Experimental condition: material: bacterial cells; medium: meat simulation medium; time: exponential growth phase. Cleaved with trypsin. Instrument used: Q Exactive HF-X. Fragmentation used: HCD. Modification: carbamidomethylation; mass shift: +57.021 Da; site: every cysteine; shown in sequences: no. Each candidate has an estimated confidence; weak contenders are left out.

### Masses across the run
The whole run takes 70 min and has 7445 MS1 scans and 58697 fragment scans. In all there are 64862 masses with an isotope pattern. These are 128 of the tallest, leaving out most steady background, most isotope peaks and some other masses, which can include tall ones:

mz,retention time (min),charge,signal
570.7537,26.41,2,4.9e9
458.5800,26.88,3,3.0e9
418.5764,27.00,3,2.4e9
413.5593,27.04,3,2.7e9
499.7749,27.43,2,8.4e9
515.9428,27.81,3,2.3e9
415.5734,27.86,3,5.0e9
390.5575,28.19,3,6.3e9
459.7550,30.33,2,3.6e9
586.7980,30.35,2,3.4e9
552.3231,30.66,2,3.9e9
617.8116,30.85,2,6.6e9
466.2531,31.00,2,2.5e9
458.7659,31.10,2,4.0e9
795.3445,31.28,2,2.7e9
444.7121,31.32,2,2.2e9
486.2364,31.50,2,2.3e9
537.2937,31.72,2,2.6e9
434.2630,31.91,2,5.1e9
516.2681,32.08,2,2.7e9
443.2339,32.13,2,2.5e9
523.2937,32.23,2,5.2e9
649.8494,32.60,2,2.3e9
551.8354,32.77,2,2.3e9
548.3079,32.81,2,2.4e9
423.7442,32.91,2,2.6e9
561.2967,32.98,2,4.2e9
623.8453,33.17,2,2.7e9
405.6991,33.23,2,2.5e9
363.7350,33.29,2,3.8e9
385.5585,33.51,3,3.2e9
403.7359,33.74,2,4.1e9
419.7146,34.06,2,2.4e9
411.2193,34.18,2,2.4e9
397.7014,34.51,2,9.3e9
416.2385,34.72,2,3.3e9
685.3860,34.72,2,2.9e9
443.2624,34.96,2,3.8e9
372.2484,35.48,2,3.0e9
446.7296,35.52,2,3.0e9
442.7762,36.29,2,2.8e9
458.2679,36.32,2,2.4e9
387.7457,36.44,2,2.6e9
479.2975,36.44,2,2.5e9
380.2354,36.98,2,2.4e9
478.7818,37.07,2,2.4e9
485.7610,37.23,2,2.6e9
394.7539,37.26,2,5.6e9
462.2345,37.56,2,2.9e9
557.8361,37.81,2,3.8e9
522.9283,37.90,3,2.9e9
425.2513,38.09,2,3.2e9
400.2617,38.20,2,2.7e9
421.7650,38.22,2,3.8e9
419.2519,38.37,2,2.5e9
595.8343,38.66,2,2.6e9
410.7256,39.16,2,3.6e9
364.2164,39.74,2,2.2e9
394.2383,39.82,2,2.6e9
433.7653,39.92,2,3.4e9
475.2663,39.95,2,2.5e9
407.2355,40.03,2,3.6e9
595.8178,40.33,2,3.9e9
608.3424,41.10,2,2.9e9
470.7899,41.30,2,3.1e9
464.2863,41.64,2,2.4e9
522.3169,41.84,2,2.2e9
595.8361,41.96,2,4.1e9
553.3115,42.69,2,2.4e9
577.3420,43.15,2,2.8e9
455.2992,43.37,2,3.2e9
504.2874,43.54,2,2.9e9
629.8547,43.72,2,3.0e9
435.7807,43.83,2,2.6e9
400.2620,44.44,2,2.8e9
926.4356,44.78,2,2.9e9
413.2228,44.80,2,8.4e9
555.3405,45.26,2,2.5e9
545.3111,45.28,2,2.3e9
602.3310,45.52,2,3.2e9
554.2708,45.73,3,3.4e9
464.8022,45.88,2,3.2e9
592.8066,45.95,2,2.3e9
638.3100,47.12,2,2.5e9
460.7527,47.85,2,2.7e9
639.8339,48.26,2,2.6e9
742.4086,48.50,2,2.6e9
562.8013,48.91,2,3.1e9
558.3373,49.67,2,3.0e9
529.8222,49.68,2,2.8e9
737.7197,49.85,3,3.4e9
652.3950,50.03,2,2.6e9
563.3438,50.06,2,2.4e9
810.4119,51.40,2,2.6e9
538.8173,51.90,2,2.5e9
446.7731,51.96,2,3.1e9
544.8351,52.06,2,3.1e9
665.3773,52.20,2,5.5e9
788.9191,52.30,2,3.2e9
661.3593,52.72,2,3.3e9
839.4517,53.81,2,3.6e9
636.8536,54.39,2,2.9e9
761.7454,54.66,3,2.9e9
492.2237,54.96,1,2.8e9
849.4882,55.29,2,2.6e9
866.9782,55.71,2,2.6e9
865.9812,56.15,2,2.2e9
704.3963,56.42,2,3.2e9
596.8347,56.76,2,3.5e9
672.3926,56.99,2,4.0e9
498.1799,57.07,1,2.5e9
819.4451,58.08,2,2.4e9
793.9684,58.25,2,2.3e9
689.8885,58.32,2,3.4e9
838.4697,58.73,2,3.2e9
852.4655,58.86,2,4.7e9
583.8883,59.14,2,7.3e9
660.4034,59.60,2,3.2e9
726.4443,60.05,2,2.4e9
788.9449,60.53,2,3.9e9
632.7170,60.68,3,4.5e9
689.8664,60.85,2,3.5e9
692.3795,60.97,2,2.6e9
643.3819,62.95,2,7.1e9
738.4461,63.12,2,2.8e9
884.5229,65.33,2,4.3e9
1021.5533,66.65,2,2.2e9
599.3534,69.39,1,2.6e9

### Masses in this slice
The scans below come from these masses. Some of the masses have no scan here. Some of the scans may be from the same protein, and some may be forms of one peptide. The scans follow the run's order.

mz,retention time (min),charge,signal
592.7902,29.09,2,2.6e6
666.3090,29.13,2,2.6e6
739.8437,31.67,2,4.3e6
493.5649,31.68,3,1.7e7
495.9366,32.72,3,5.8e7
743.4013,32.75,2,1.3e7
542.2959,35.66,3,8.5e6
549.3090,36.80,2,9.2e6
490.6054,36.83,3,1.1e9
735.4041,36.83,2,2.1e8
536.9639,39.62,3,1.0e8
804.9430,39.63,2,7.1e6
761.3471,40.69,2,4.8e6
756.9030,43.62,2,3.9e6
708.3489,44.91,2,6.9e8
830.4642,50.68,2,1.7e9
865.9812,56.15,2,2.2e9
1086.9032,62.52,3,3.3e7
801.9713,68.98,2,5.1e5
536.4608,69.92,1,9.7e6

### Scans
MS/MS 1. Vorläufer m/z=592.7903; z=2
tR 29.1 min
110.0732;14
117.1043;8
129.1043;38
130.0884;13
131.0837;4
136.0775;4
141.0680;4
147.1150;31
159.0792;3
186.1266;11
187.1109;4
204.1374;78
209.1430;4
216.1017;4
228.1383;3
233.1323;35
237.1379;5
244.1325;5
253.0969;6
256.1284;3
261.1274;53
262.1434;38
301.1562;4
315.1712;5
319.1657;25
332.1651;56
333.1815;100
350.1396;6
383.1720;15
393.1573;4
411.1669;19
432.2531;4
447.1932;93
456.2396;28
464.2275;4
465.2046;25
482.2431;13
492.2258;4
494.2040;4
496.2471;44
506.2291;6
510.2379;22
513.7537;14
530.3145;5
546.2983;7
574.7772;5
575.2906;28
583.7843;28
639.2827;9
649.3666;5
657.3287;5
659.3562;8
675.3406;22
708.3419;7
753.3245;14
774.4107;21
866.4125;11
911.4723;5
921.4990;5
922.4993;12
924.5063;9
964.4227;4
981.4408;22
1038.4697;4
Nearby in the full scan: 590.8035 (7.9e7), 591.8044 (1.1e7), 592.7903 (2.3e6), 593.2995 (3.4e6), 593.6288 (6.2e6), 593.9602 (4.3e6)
Best hit: GTDHVENIDGK
Conf.: confident, 99%
Source protein: Chaperone protein DnaK (dnaK, A0A1D2KP24)
Peak identities: 110.0732 (imm H), 129.1043 (y1-H2O), 130.0884 (y1-NH3), 131.0837 (a2), 141.0680 (b2-H2O), 147.1150 (y1), 159.0792 (b2), 186.1266 (y2-H2O), 187.1109 (y2-NH3), 204.1374 (y2), 301.1562 (y3-H2O), 319.1657 (y3), 383.1720 (a4), 393.1573 (b4-H2O), 411.1669 (b4), 432.2531 (y4), 456.2396 (y8++), 482.2431 (a5), 492.2258 (b5-H2O), 510.2379 (b5), 513.7537 (y9++), 546.2983 (y5), 583.7843 (precursor-H2O++), 639.2827 (b6), 657.3287 (y6-H2O), 675.3406 (y6), 753.3245 (b7), 774.4107 (y7), 866.4125 (b8), 911.4723 (y8), 964.4227 (b9-NH3), 981.4408 (b9), 1038.4697 (b10)

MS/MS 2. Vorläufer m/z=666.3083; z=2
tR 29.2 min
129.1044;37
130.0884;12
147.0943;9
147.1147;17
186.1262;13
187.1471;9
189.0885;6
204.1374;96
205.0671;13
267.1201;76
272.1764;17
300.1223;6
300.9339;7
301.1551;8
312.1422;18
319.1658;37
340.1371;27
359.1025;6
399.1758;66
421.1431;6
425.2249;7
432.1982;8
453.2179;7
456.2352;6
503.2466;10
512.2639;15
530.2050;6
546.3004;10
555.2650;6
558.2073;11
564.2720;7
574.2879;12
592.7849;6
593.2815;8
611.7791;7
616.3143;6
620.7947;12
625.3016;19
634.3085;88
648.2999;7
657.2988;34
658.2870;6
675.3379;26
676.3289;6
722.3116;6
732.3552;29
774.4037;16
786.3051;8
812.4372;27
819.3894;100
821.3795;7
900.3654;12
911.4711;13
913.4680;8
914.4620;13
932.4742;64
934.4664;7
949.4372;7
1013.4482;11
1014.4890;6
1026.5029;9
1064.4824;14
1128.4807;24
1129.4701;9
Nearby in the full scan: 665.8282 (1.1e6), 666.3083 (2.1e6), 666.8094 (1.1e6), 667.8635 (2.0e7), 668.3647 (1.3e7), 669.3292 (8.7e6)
Against scan 1, this peptide measures about 147.04 Da heavier. Shared peaks include that scan's y1, y2, y3, y5, y6, y7, y8 and y8++. Shifted by that mass: scan 1's b4 to 558.2073 (b5 here), b6 to 786.3051 (b7 here), b7 to 900.3654 (b8 here), b8 to 1013.4482 (b9 here), b9 to 1128.4807 (b10 here).
Best hit: M[Oxidation]GTDHVENIDGK
Conf.: confident, 99%
Source protein: Chaperone protein DnaK (dnaK, A0A1D2KP24)
Peak identities: 129.1044 (y1-H2O), 130.0884 (y1-NH3), 147.1147 (y1), 186.1262 (y2-H2O), 204.1374 (y2), 205.0671 (b2), 301.1551 (y3-H2O), 319.1658 (y3), 421.1431 (b4), 453.2179 (int. TDHV), 456.2352 (y8++), 546.3004 (y5), 555.2650 (y10-H2O++), 558.2073 (b5), 564.2720 (y10++), 592.7849 (y11++), 634.3085 (precursor-CH4SO++), 657.2988 (precursor-H2O++), 675.3379 (y6), 774.4037 (y7), 786.3051 (b7), 900.3654 (b8), 911.4711 (y8), 1013.4482 (b9), 1026.5029 (y9), 1064.4824 (b10-CH4SO), 1128.4807 (b10)

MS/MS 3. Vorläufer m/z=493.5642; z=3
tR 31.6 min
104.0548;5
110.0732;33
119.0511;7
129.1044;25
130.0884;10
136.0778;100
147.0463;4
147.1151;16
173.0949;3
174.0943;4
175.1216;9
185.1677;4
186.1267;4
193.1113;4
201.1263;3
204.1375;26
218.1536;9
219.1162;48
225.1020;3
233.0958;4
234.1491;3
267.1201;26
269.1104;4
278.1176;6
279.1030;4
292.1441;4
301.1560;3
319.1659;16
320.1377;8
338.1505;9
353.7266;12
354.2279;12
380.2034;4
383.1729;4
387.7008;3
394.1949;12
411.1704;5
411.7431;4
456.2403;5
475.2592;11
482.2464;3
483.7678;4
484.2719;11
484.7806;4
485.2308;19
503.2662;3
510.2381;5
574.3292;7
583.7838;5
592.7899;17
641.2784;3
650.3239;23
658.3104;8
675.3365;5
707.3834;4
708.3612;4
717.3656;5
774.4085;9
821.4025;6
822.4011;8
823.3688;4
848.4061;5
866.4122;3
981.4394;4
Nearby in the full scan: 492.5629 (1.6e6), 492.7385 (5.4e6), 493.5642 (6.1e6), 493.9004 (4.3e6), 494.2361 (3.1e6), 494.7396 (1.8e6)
Compared with scan 1, this peptide measures about 294.10 Da heavier. Shared peaks include scan 1's y1, y2, y3, y6, y7 and y8++.
Best hit: YMGTDHVENIDGK
Conf.: confident, 99%
Source protein: Chaperone protein DnaK (dnaK, A0A1D2KP24)
Peak identities: 104.0548 (imm M), 110.0732 (imm H), 129.1044 (y1-H2O), 130.0884 (y1-NH3), 136.0778 (imm Y), 147.1151 (y1), 186.1267 (y2-H2O), 204.1375 (y2), 267.1201 (a2), 301.1560 (y3-H2O), 319.1659 (y3), 411.1704 (int. GTDH), 456.2403 (y8++), 583.7838 (y11-H2O++), 592.7899 (y11++), 658.3104 (y12++), 675.3365 (y6), 774.4085 (y7)

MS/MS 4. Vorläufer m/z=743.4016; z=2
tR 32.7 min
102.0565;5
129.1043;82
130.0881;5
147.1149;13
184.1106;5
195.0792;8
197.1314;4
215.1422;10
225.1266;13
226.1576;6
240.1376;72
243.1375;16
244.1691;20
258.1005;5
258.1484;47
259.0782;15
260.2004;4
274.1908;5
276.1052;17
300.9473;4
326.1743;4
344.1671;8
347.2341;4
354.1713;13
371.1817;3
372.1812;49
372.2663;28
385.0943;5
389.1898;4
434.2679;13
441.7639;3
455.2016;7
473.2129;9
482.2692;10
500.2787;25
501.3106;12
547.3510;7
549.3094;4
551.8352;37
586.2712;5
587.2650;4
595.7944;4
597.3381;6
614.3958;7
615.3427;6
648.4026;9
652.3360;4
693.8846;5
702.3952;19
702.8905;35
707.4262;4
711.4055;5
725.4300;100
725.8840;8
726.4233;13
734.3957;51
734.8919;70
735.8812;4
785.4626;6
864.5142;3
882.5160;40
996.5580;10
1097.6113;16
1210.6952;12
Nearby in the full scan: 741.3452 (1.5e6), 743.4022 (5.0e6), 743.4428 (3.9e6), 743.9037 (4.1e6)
Best hit: QM[Oxidation]ITNPHTISSIK
Conf.: confident, 99%
Source protein: Chaperone protein DnaK (dnaK, A0A1D2KP24)
Peak identities: 129.1043 (y1-H2O), 130.0881 (y1-NH3), 147.1149 (y1), 259.0782 (b2-NH3), 260.2004 (y2), 276.1052 (b2), 347.2341 (y3), 371.1817 (b3-H2O), 389.1898 (b3), 434.2679 (y4), 441.7639 (y8++), 473.2129 (b4-NH3), 547.3510 (y5), 549.3094 (y10++), 586.2712 (b5-H2O), 597.3381 (y11-NH3++), 648.4026 (y6), 711.4055 (precursor-CH4SO++), 734.3957 (precursor-H2O++), 734.8919 (precursor-NH3++), 785.4626 (y7), 864.5142 (y8-H2O), 882.5160 (y8), 996.5580 (y9), 1097.6113 (y10), 1210.6952 (y11)

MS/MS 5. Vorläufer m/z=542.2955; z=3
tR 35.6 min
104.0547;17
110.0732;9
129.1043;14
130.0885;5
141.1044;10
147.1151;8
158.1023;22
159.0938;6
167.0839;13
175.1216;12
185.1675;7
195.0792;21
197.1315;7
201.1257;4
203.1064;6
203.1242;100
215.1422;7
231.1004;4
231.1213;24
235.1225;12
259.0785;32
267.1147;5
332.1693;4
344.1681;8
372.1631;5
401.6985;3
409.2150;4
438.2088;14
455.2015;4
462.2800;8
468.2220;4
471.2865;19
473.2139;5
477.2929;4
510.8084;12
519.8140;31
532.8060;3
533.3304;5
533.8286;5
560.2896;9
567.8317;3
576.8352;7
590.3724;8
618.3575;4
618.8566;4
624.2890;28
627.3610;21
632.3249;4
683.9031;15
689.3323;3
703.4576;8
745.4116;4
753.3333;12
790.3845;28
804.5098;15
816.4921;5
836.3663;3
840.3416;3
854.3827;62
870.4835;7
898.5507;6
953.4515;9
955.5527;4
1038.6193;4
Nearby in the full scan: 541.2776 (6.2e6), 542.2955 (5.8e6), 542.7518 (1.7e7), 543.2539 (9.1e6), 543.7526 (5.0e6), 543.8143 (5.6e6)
Best hit: [Gln->pyro-Glu]-QM[Oxidation]ITNPHTISSIKR
Conf.: confident, 99%
Source protein: Chaperone protein DnaK (dnaK, A0A1D2KP24)
Peak identities: 104.0547 (imm M), 110.0732 (imm H), 175.1216 (y1), 195.0792 (b2-CH4SO), 259.0785 (b2), 344.1681 (a3), 372.1631 (b3), 409.2150 (b4-CH4SO), 455.2015 (b4-H2O), 462.2800 (y8-H2O++), 471.2865 (y8++), 473.2139 (b4), 510.8084 (y9-H2O++), 519.8140 (y9++), 567.8317 (y10-H2O++), 576.8352 (y10++), 590.3724 (y5), 618.3575 (y11-H2O++), 618.8566 (y11-H2O++ M+1), 627.3610 (y11++), 683.9031 (y12++), 703.4576 (y6), 804.5098 (y7), 1038.6193 (y9)

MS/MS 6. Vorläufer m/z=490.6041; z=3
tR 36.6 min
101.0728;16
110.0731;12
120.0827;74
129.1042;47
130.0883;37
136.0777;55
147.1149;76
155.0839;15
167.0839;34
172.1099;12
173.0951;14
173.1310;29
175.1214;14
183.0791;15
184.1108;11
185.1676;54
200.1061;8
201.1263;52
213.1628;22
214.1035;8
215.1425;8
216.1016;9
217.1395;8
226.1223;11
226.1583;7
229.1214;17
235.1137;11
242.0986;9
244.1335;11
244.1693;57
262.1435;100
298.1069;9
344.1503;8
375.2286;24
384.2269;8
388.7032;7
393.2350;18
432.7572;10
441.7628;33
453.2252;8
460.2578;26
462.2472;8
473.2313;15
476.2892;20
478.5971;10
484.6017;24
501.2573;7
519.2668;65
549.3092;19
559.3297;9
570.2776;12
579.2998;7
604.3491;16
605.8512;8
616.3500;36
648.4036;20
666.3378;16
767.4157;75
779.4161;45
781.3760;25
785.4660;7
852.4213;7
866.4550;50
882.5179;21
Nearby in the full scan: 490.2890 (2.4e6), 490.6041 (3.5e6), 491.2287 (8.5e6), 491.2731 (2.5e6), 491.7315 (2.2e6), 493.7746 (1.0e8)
Relative to scan 4, the neutral mass is about 16.00 Da lighter. Recurring here: scan 4's y1, y6, y7, y8, y8++ and y10++.
Best hit: QMITNPHTISSIK
Conf.: confident, 99%
Source protein: Chaperone protein DnaK (dnaK, A0A1D2KP24)
Peak identities: 101.0728 (a1), 110.0731 (imm H), 129.1042 (y1-H2O), 130.0883 (y1-NH3), 147.1149 (y1), 242.0986 (b2-H2O), 384.2269 (y7-H2O++), 393.2350 (y7++), 432.7572 (y8-H2O++), 441.7628 (y8++), 453.2252 (b8-H2O++), 484.6017 (precursor-H2O+++), 549.3092 (y10++), 570.2776 (b5-H2O), 605.8512 (y11++), 648.4036 (y6), 785.4660 (y7), 882.5179 (y8)

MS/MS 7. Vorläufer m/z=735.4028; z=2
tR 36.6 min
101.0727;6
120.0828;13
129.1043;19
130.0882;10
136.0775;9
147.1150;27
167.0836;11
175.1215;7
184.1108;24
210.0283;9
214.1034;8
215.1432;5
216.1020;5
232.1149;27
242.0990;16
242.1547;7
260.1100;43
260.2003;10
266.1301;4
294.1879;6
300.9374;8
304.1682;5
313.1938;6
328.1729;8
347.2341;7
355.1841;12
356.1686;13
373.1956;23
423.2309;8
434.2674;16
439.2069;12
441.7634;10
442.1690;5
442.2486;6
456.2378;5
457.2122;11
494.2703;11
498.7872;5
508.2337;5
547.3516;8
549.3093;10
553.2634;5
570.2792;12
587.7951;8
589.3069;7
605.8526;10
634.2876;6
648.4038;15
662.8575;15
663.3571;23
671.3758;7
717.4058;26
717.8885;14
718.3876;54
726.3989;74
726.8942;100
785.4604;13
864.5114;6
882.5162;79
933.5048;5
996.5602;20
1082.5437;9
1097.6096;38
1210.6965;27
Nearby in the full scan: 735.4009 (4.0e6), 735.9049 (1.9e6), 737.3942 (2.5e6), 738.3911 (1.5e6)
Same neutral mass as scan 6, at another charge and at about the same time. The peaks in common include scan 6's y1, y6, y7, y8, y8++, y10++ and y11++.
Best hit: QMITNPHTISSIK
Conf.: confident, 99%
Source protein: Chaperone protein DnaK (dnaK, A0A1D2KP24)
Peak identities: 101.0727 (a1), 129.1043 (y1-H2O), 130.0882 (y1-NH3), 147.1150 (y1), 215.1432 (int. IT), 216.1020 (int. TN), 232.1149 (a2), 242.0990 (b2-H2O), 260.1100 (b2), 260.2003 (y2), 347.2341 (y3), 355.1841 (b3-H2O), 356.1686 (b3-NH3), 373.1956 (b3), 434.2674 (y4), 441.7634 (y8++), 456.2378 (b4-H2O), 498.7872 (y9++), 547.3516 (y5), 549.3093 (y10++), 570.2792 (b5-H2O), 605.8526 (y11++), 648.4038 (y6), 662.8575 (y12-NH3++), 663.3571 (y12-NH3++ M+1), 671.3758 (y12++), 726.3989 (precursor-H2O++), 726.8942 (precursor-NH3++), 785.4604 (y7), 864.5114 (y8-H2O), 882.5162 (y8), 996.5602 (y9), 1097.6096 (y10), 1210.6965 (y11)

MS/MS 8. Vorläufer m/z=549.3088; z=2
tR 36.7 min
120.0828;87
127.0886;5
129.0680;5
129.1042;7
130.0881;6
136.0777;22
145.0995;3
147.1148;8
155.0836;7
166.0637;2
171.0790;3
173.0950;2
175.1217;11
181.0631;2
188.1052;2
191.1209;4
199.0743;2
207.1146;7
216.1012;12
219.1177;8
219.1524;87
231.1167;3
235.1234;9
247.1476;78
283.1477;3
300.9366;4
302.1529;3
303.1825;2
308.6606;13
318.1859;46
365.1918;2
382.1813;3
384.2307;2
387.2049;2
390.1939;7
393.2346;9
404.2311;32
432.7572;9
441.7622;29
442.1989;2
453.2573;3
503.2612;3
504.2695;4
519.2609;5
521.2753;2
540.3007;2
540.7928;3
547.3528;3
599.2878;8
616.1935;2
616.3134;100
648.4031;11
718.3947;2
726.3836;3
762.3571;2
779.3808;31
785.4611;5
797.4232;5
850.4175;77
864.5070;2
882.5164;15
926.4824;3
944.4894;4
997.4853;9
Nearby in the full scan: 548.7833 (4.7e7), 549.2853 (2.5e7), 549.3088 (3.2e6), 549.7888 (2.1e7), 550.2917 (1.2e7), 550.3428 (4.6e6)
Against scan 6, the neutral mass is about 372.19 Da lighter. The two peak together, so the shorter may have broken off the longer in the ion source. The peaks in common include that scan's y1, y6, y7, y7++, y8 and y8++.
Best hit: TNPHTISSIK
Conf.: probable, 85%
Source protein: Chaperone protein DnaK (dnaK, A0A1D2KP24)
Peak identities: 129.1042 (y1-H2O), 130.0881 (y1-NH3), 147.1148 (y1), 188.1052 (a2), 199.0743 (b2-NH3), 216.1012 (b2), 384.2307 (y7-H2O++), 393.2346 (y7++), 432.7572 (y8-H2O++), 441.7622 (y8++), 540.3007 (precursor-H2O++), 540.7928 (precursor-NH3++), 547.3528 (y5), 648.4031 (y6), 785.4611 (y7), 864.5070 (y8-H2O), 882.5164 (y8)

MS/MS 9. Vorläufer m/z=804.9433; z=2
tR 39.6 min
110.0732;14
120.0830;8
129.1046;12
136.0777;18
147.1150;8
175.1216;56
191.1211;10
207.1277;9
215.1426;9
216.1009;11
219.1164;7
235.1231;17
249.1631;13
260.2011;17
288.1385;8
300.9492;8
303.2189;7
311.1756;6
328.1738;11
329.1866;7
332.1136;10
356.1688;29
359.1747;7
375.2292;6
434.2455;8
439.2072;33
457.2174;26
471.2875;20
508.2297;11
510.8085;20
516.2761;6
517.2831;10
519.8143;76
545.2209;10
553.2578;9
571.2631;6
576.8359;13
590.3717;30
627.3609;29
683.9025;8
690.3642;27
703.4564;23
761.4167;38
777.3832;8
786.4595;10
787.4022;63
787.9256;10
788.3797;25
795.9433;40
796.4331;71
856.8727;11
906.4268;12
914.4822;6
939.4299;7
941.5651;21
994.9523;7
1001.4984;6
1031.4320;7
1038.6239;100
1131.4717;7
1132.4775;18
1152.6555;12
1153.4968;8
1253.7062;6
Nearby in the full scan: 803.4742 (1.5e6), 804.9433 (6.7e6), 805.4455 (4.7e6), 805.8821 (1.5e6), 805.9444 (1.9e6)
Compared with scan 5, the neutral mass is about 15.99 Da lighter. Recurring here: scan 5's y5, y6, y8++, y9, y9++, y10++, y11++ and y12++. Shifted by that mass: scan 5's b3 to 356.1688, b4 to 457.2174.
Best hit: [Gln->pyro-Glu]-QMITNPHTISSIKR
Conf.: confident, 99%
Source protein: Chaperone protein DnaK (dnaK, A0A1D2KP24)
Peak identities: 110.0732 (imm H), 175.1216 (y1), 207.1277 (int. PH-CO), 215.1426 (int. IT), 216.1009 (int. TN), 235.1231 (int. PH), 303.2189 (y2), 311.1756 (int. ITN-H2O), 328.1738 (a3), 329.1866 (int. ITN), 356.1688 (b3), 439.2072 (b4-H2O), 457.2174 (b4), 471.2875 (y8++), 510.8085 (y9-H2O++), 519.8143 (y9++), 553.2578 (b5-H2O), 571.2631 (b5), 576.8359 (y10++), 590.3717 (y5), 627.3609 (y11++), 683.9025 (y12++), 703.4564 (y6), 795.9433 (precursor-H2O++), 796.4331 (precursor-NH3++), 906.4268 (b8), 941.5651 (y8), 1001.4984 (b9-H2O), 1038.6239 (y9), 1152.6555 (y10), 1253.7062 (y11)

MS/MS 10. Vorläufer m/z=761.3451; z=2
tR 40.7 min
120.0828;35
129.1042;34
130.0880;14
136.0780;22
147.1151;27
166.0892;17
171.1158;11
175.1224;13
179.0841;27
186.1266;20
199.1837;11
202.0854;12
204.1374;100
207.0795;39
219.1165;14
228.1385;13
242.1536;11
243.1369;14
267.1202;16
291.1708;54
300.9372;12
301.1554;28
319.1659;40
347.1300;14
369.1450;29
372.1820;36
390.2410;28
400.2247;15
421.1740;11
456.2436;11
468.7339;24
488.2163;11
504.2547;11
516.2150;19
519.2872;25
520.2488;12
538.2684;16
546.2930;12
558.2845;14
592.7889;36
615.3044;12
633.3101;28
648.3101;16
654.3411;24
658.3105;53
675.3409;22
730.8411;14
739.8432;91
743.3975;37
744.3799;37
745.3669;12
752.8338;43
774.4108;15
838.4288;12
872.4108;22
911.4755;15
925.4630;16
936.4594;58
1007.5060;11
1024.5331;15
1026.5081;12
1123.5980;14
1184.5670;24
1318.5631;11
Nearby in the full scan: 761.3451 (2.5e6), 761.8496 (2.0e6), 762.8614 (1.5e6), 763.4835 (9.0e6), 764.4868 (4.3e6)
Against scan 3, the neutral mass is about 43.00 Da heavier. Recurring here: scan 3's y1, y2, y3, y6, y7, y8++, y11++ and y12++.
Best hit: [Carbamyl]-YMGTDHVENIDGK
Conf.: probable, 90%
Source protein: Chaperone protein DnaK (dnaK, A0A1D2KP24)
Peak identities: 129.1042 (y1-H2O), 130.0880 (y1-NH3), 136.0780 (imm Y), 147.1151 (y1), 179.0841 (a1), 186.1266 (y2-H2O), 204.1374 (y2), 207.0795 (b1), 301.1554 (y3-H2O), 319.1659 (y3), 456.2436 (y8++), 546.2930 (y5), 592.7889 (y11++), 658.3105 (y12++), 675.3409 (y6), 752.8338 (precursor-NH3++), 774.4108 (y7), 911.4755 (y8), 1026.5081 (y9), 1184.5670 (y11), 1318.5631 (b11)

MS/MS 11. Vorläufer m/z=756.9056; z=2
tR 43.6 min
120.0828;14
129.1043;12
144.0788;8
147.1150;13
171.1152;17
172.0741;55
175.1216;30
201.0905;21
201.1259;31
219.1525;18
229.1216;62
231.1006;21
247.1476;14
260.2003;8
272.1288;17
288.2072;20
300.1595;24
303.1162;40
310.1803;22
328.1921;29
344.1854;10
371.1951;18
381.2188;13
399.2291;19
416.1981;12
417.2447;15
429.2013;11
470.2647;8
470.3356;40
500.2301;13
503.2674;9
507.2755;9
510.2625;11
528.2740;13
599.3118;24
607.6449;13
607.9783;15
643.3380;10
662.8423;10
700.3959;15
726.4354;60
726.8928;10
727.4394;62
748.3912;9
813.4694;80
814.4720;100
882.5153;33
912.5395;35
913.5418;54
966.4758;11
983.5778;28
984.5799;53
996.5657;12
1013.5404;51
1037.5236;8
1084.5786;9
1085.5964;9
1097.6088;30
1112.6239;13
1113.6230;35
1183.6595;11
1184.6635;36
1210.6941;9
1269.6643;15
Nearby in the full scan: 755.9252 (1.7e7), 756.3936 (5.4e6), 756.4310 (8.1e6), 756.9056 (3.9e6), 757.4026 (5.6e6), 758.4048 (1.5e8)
Compared with scan 7, the neutral mass is about 43.01 Da heavier. The peaks in common include scan 7's y1, y2, y8, y9, y10 and y11. Moved by the same mass: that scan's b2 to 303.1162, b3 to 416.1981.
Best hit: [Carbamyl]-QMITNPHTISSIK
Conf.: probable, 90%
Source protein: Chaperone protein DnaK (dnaK, A0A1D2KP24)
Peak identities: 129.1043 (y1-H2O), 144.0788 (a1), 147.1150 (y1), 172.0741 (b1), 260.2003 (y2), 303.1162 (b2), 416.1981 (b3), 417.2447 (y4-NH3), 748.3912 (precursor-NH3++), 882.5153 (y8), 996.5657 (y9), 1097.6088 (y10), 1210.6941 (y11)

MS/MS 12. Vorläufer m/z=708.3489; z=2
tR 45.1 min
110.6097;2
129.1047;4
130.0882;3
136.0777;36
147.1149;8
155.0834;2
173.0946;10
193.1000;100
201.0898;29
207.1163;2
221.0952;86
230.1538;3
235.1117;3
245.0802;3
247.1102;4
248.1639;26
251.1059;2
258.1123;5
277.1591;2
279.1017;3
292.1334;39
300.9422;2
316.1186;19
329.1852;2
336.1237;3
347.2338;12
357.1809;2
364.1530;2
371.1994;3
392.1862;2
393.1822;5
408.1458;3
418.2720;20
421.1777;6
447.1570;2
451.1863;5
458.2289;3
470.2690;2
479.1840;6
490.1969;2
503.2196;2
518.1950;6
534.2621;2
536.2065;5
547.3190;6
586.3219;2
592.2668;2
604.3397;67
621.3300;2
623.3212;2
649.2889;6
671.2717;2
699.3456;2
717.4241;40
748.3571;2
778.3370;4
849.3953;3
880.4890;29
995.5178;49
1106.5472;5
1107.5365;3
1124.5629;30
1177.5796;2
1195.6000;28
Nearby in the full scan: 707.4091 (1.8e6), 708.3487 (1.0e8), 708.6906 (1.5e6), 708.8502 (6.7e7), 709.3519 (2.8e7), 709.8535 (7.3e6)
Best hit: GYAEDYLGEAVTK
Conf.: confident, 99%
Source protein: Chaperone protein DnaK (dnaK, A0A1D2KP24)
Peak identities: 129.1047 (y1-H2O), 130.0882 (y1-NH3), 136.0777 (imm Y), 147.1149 (y1), 173.0946 (int. AE-CO), 193.1000 (a2), 201.0898 (int. AE), 207.1163 (int. YA-CO), 221.0952 (b2), 230.1538 (y2-H2O), 235.1117 (int. YA), 245.0802 (int. ED), 248.1639 (y2), 251.1059 (int. DY-CO), 258.1123 (int. GEA), 277.1591 (int. YL), 279.1017 (int. DY), 292.1334 (b3), 316.1186 (int. AED), 347.2338 (y3), 357.1809 (int. GEAV), 364.1530 (int. YAE), 371.1994 (int. LGEA), 392.1862 (int. DYL), 393.1822 (a4), 408.1458 (int. EDY), 418.2720 (y4), 421.1777 (b4), 479.1840 (int. YAED), 518.1950 (b5-H2O), 536.2065 (b5), 547.3190 (y5), 586.3219 (y6-H2O), 604.3397 (y6), 699.3456 (precursor-H2O++), 717.4241 (y7), 880.4890 (y8), 995.5178 (y9), 1106.5472 (y10-H2O), 1107.5365 (y10-NH3), 1124.5629 (y10), 1177.5796 (y11-H2O), 1195.6000 (y11)

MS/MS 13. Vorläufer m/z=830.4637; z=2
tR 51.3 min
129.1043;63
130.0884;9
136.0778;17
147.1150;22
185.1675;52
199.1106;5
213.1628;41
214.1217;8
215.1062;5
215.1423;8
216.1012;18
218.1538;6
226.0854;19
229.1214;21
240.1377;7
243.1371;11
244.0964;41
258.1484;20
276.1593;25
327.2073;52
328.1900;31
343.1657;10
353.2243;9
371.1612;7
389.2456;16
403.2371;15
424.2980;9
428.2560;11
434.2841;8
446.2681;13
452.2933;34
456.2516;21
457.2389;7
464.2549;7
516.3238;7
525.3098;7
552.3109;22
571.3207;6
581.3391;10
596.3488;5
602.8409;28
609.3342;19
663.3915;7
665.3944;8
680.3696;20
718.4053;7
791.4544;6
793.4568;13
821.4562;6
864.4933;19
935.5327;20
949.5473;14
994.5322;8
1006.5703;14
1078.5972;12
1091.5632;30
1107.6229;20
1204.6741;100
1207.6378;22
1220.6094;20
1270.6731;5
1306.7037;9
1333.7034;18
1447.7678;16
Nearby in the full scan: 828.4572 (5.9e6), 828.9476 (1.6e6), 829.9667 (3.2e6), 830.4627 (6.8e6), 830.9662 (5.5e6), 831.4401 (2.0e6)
Best hit: IVNEPTAAALAYGIEK
Conf.: confident, 99%
Source protein: Chaperone protein DnaK (dnaK, A0A1D2KP24)
Peak identities: 129.1043 (y1-H2O), 130.0884 (y1-NH3), 136.0778 (imm Y), 147.1150 (y1), 185.1675 (a2), 199.1106 (int. PT), 213.1628 (b2), 214.1217 (int. VN), 215.1423 (int. IE-CO), 216.1012 (int. NE-CO), 226.0854 (int. NE-H2O), 243.1371 (int. IE), 244.0964 (int. NE), 258.1484 (y2-H2O), 276.1593 (y2), 327.2073 (b3), 343.1657 (int. VNE), 389.2456 (y3), 428.2560 (y4-H2O), 446.2681 (y4), 456.2516 (b4), 525.3098 (int. PTAAAL), 602.8409 (y12++), 609.3342 (y5), 680.3696 (y6), 793.4568 (y7), 821.4562 (precursor-H2O++), 864.4933 (y8), 935.5327 (y9), 1006.5703 (y10), 1107.6229 (y11), 1204.6741 (y12), 1447.7678 (y14)

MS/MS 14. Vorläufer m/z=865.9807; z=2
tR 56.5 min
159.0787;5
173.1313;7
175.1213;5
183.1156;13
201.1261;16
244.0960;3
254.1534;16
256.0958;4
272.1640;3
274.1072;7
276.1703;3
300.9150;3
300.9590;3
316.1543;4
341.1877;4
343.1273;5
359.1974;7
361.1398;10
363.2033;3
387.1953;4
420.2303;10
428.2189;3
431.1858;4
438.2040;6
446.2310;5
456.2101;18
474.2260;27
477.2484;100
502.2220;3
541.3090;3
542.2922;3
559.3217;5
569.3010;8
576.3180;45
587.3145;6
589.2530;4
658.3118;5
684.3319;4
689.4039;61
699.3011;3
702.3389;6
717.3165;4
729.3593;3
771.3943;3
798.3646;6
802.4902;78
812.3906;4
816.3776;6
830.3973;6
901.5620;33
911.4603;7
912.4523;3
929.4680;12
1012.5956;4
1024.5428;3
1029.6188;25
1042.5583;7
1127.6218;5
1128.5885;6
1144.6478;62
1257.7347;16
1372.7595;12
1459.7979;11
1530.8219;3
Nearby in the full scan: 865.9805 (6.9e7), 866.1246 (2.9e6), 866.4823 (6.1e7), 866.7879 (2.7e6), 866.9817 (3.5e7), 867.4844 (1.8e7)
Best hit: LSASDIDQVILVGGSTR
Conf.: confident, 99%
Source protein: Chaperone protein DnaK (dnaK, A0A1D2KP24)
Peak identities: 159.0787 (int. SA), 173.1313 (a2), 175.1213 (y1), 183.1156 (b2-H2O), 201.1261 (b2), 244.0960 (int. DQ), 254.1534 (b3-H2O), 256.0958 (int. ASD-H2O), 272.1640 (b3), 274.1072 (int. ASD), 276.1703 (y2), 316.1543 (int. SDI), 341.1877 (b4-H2O), 359.1974 (b4), 361.1398 (int. SASD), 363.2033 (y3), 387.1953 (int. ASDI), 420.2303 (y4), 431.1858 (int. SDID), 446.2310 (a5), 456.2101 (b5-H2O), 474.2260 (b5), 477.2484 (y5), 569.3010 (b6-H2O), 576.3180 (y6), 587.3145 (b6), 684.3319 (b7-H2O), 689.4039 (y7), 702.3389 (b7), 802.4902 (y8), 812.3906 (b8-H2O), 830.3973 (b8), 901.5620 (y9), 911.4603 (b9-H2O), 929.4680 (b9), 1012.5956 (y10-NH3), 1024.5428 (b10-H2O), 1029.6188 (y10), 1042.5583 (b10), 1127.6218 (y11-NH3), 1144.6478 (y11), 1257.7347 (y12), 1372.7595 (y13), 1459.7979 (y14), 1530.8219 (y15)

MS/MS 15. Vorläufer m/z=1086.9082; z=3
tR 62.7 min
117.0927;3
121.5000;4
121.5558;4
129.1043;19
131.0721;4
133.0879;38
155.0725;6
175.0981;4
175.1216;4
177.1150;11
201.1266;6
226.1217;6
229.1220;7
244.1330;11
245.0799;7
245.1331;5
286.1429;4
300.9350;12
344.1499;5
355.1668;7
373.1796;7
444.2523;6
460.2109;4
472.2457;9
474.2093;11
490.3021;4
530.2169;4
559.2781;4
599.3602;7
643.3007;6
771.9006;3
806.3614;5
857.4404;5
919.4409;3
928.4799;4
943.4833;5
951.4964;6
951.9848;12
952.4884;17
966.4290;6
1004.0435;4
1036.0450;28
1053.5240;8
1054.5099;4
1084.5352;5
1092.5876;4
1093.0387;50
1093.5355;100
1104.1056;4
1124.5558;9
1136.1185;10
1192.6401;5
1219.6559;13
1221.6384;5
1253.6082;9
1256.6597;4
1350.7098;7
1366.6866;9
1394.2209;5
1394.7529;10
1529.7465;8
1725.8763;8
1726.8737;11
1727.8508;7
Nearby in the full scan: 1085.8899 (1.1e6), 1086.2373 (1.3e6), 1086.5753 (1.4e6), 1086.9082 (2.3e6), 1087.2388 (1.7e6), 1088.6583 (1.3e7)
Best hit: DLSGVSSTQISLPFITAGSNGPM[Oxidation]HLEITLTR
Conf.: probable, 90%
Source protein: Chaperone protein DnaK (dnaK, A0A1D2KP24)
Peak identities: 175.1216 (y1), 201.1266 (a2), 229.1220 (b2), 355.1668 (b4-H2O), 373.1796 (b4), 444.2523 (a5), 472.2457 (b5), 490.3021 (y4), 559.2781 (b6), 857.4404 (y16++), 1004.0435 (y19-CH4SO++), 1036.0450 (y19++), 1092.5876 (y20++), 1104.1056 (y21-CH4SO++), 1136.1185 (y21++), 1192.6401 (y22++), 1256.6597 (y23++), 1350.7098 (y25++), 1394.2209 (y26++)

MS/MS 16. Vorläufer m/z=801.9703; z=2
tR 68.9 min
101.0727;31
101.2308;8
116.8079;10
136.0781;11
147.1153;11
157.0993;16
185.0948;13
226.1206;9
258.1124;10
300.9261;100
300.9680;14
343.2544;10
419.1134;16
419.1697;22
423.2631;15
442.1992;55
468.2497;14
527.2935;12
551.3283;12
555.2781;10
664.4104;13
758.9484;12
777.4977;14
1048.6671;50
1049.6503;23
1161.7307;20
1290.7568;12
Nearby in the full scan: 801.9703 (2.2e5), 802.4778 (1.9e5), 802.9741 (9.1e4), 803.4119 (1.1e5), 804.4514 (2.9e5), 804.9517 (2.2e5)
Best hit: SPQEISAIILQYLK
Conf.: confident, 99%
Source protein: Chaperone protein DnaK (dnaK, A0A1D2KP24)
Peak identities: 101.0727 (imm Q), 136.0781 (imm Y), 147.1153 (y1), 157.0993 (a2), 185.0948 (b2), 423.2631 (y3), 442.1992 (b4), 468.2497 (int. PQEI), 551.3283 (y4), 555.2781 (b5), 664.4104 (y5), 777.4977 (y6), 1048.6671 (y9), 1161.7307 (y10), 1290.7568 (y11)

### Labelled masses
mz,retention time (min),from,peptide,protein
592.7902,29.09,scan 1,GTDHVENIDGK,dnaK
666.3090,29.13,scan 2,M[Oxidation]GTDHVENIDGK,dnaK
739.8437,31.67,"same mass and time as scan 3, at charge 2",YMGTDHVENIDGK,dnaK
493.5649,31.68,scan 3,YMGTDHVENIDGK,dnaK
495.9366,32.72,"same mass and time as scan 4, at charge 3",QM[Oxidation]ITNPHTISSIK,dnaK
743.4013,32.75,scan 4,QM[Oxidation]ITNPHTISSIK,dnaK
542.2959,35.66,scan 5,[Gln->pyro-Glu]-QM[Oxidation]ITNPHTISSIKR,dnaK
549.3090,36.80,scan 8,TNPHTISSIK,dnaK
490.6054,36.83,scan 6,QMITNPHTISSIK,dnaK
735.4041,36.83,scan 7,QMITNPHTISSIK,dnaK
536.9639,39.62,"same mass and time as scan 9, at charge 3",[Gln->pyro-Glu]-QMITNPHTISSIKR,dnaK
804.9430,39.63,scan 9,[Gln->pyro-Glu]-QMITNPHTISSIKR,dnaK
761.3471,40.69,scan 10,[Carbamyl]-YMGTDHVENIDGK,dnaK
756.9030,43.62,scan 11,[Carbamyl]-QMITNPHTISSIK,dnaK
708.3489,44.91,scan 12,GYAEDYLGEAVTK,dnaK
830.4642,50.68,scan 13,IVNEPTAAALAYGIEK,dnaK
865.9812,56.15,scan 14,LSASDIDQVILVGGSTR,dnaK
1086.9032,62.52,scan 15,DLSGVSSTQISLPFITAGSNGPM[Oxidation]HLEITLTR,dnaK
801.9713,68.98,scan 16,SPQEISAIILQYLK,dnaK
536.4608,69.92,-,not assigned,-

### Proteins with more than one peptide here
- Scans 1, 2, 3, 4, 5, 6, 7, 8, 9, 10, 11, 12, 13, 14, 15 and 16: 11 peptides of Chaperone protein DnaK (dnaK, A0A1D2KP24). These scans cover residues 56-82, 85-111, 142-157, 242-272 and 299-315 of its 612 residues.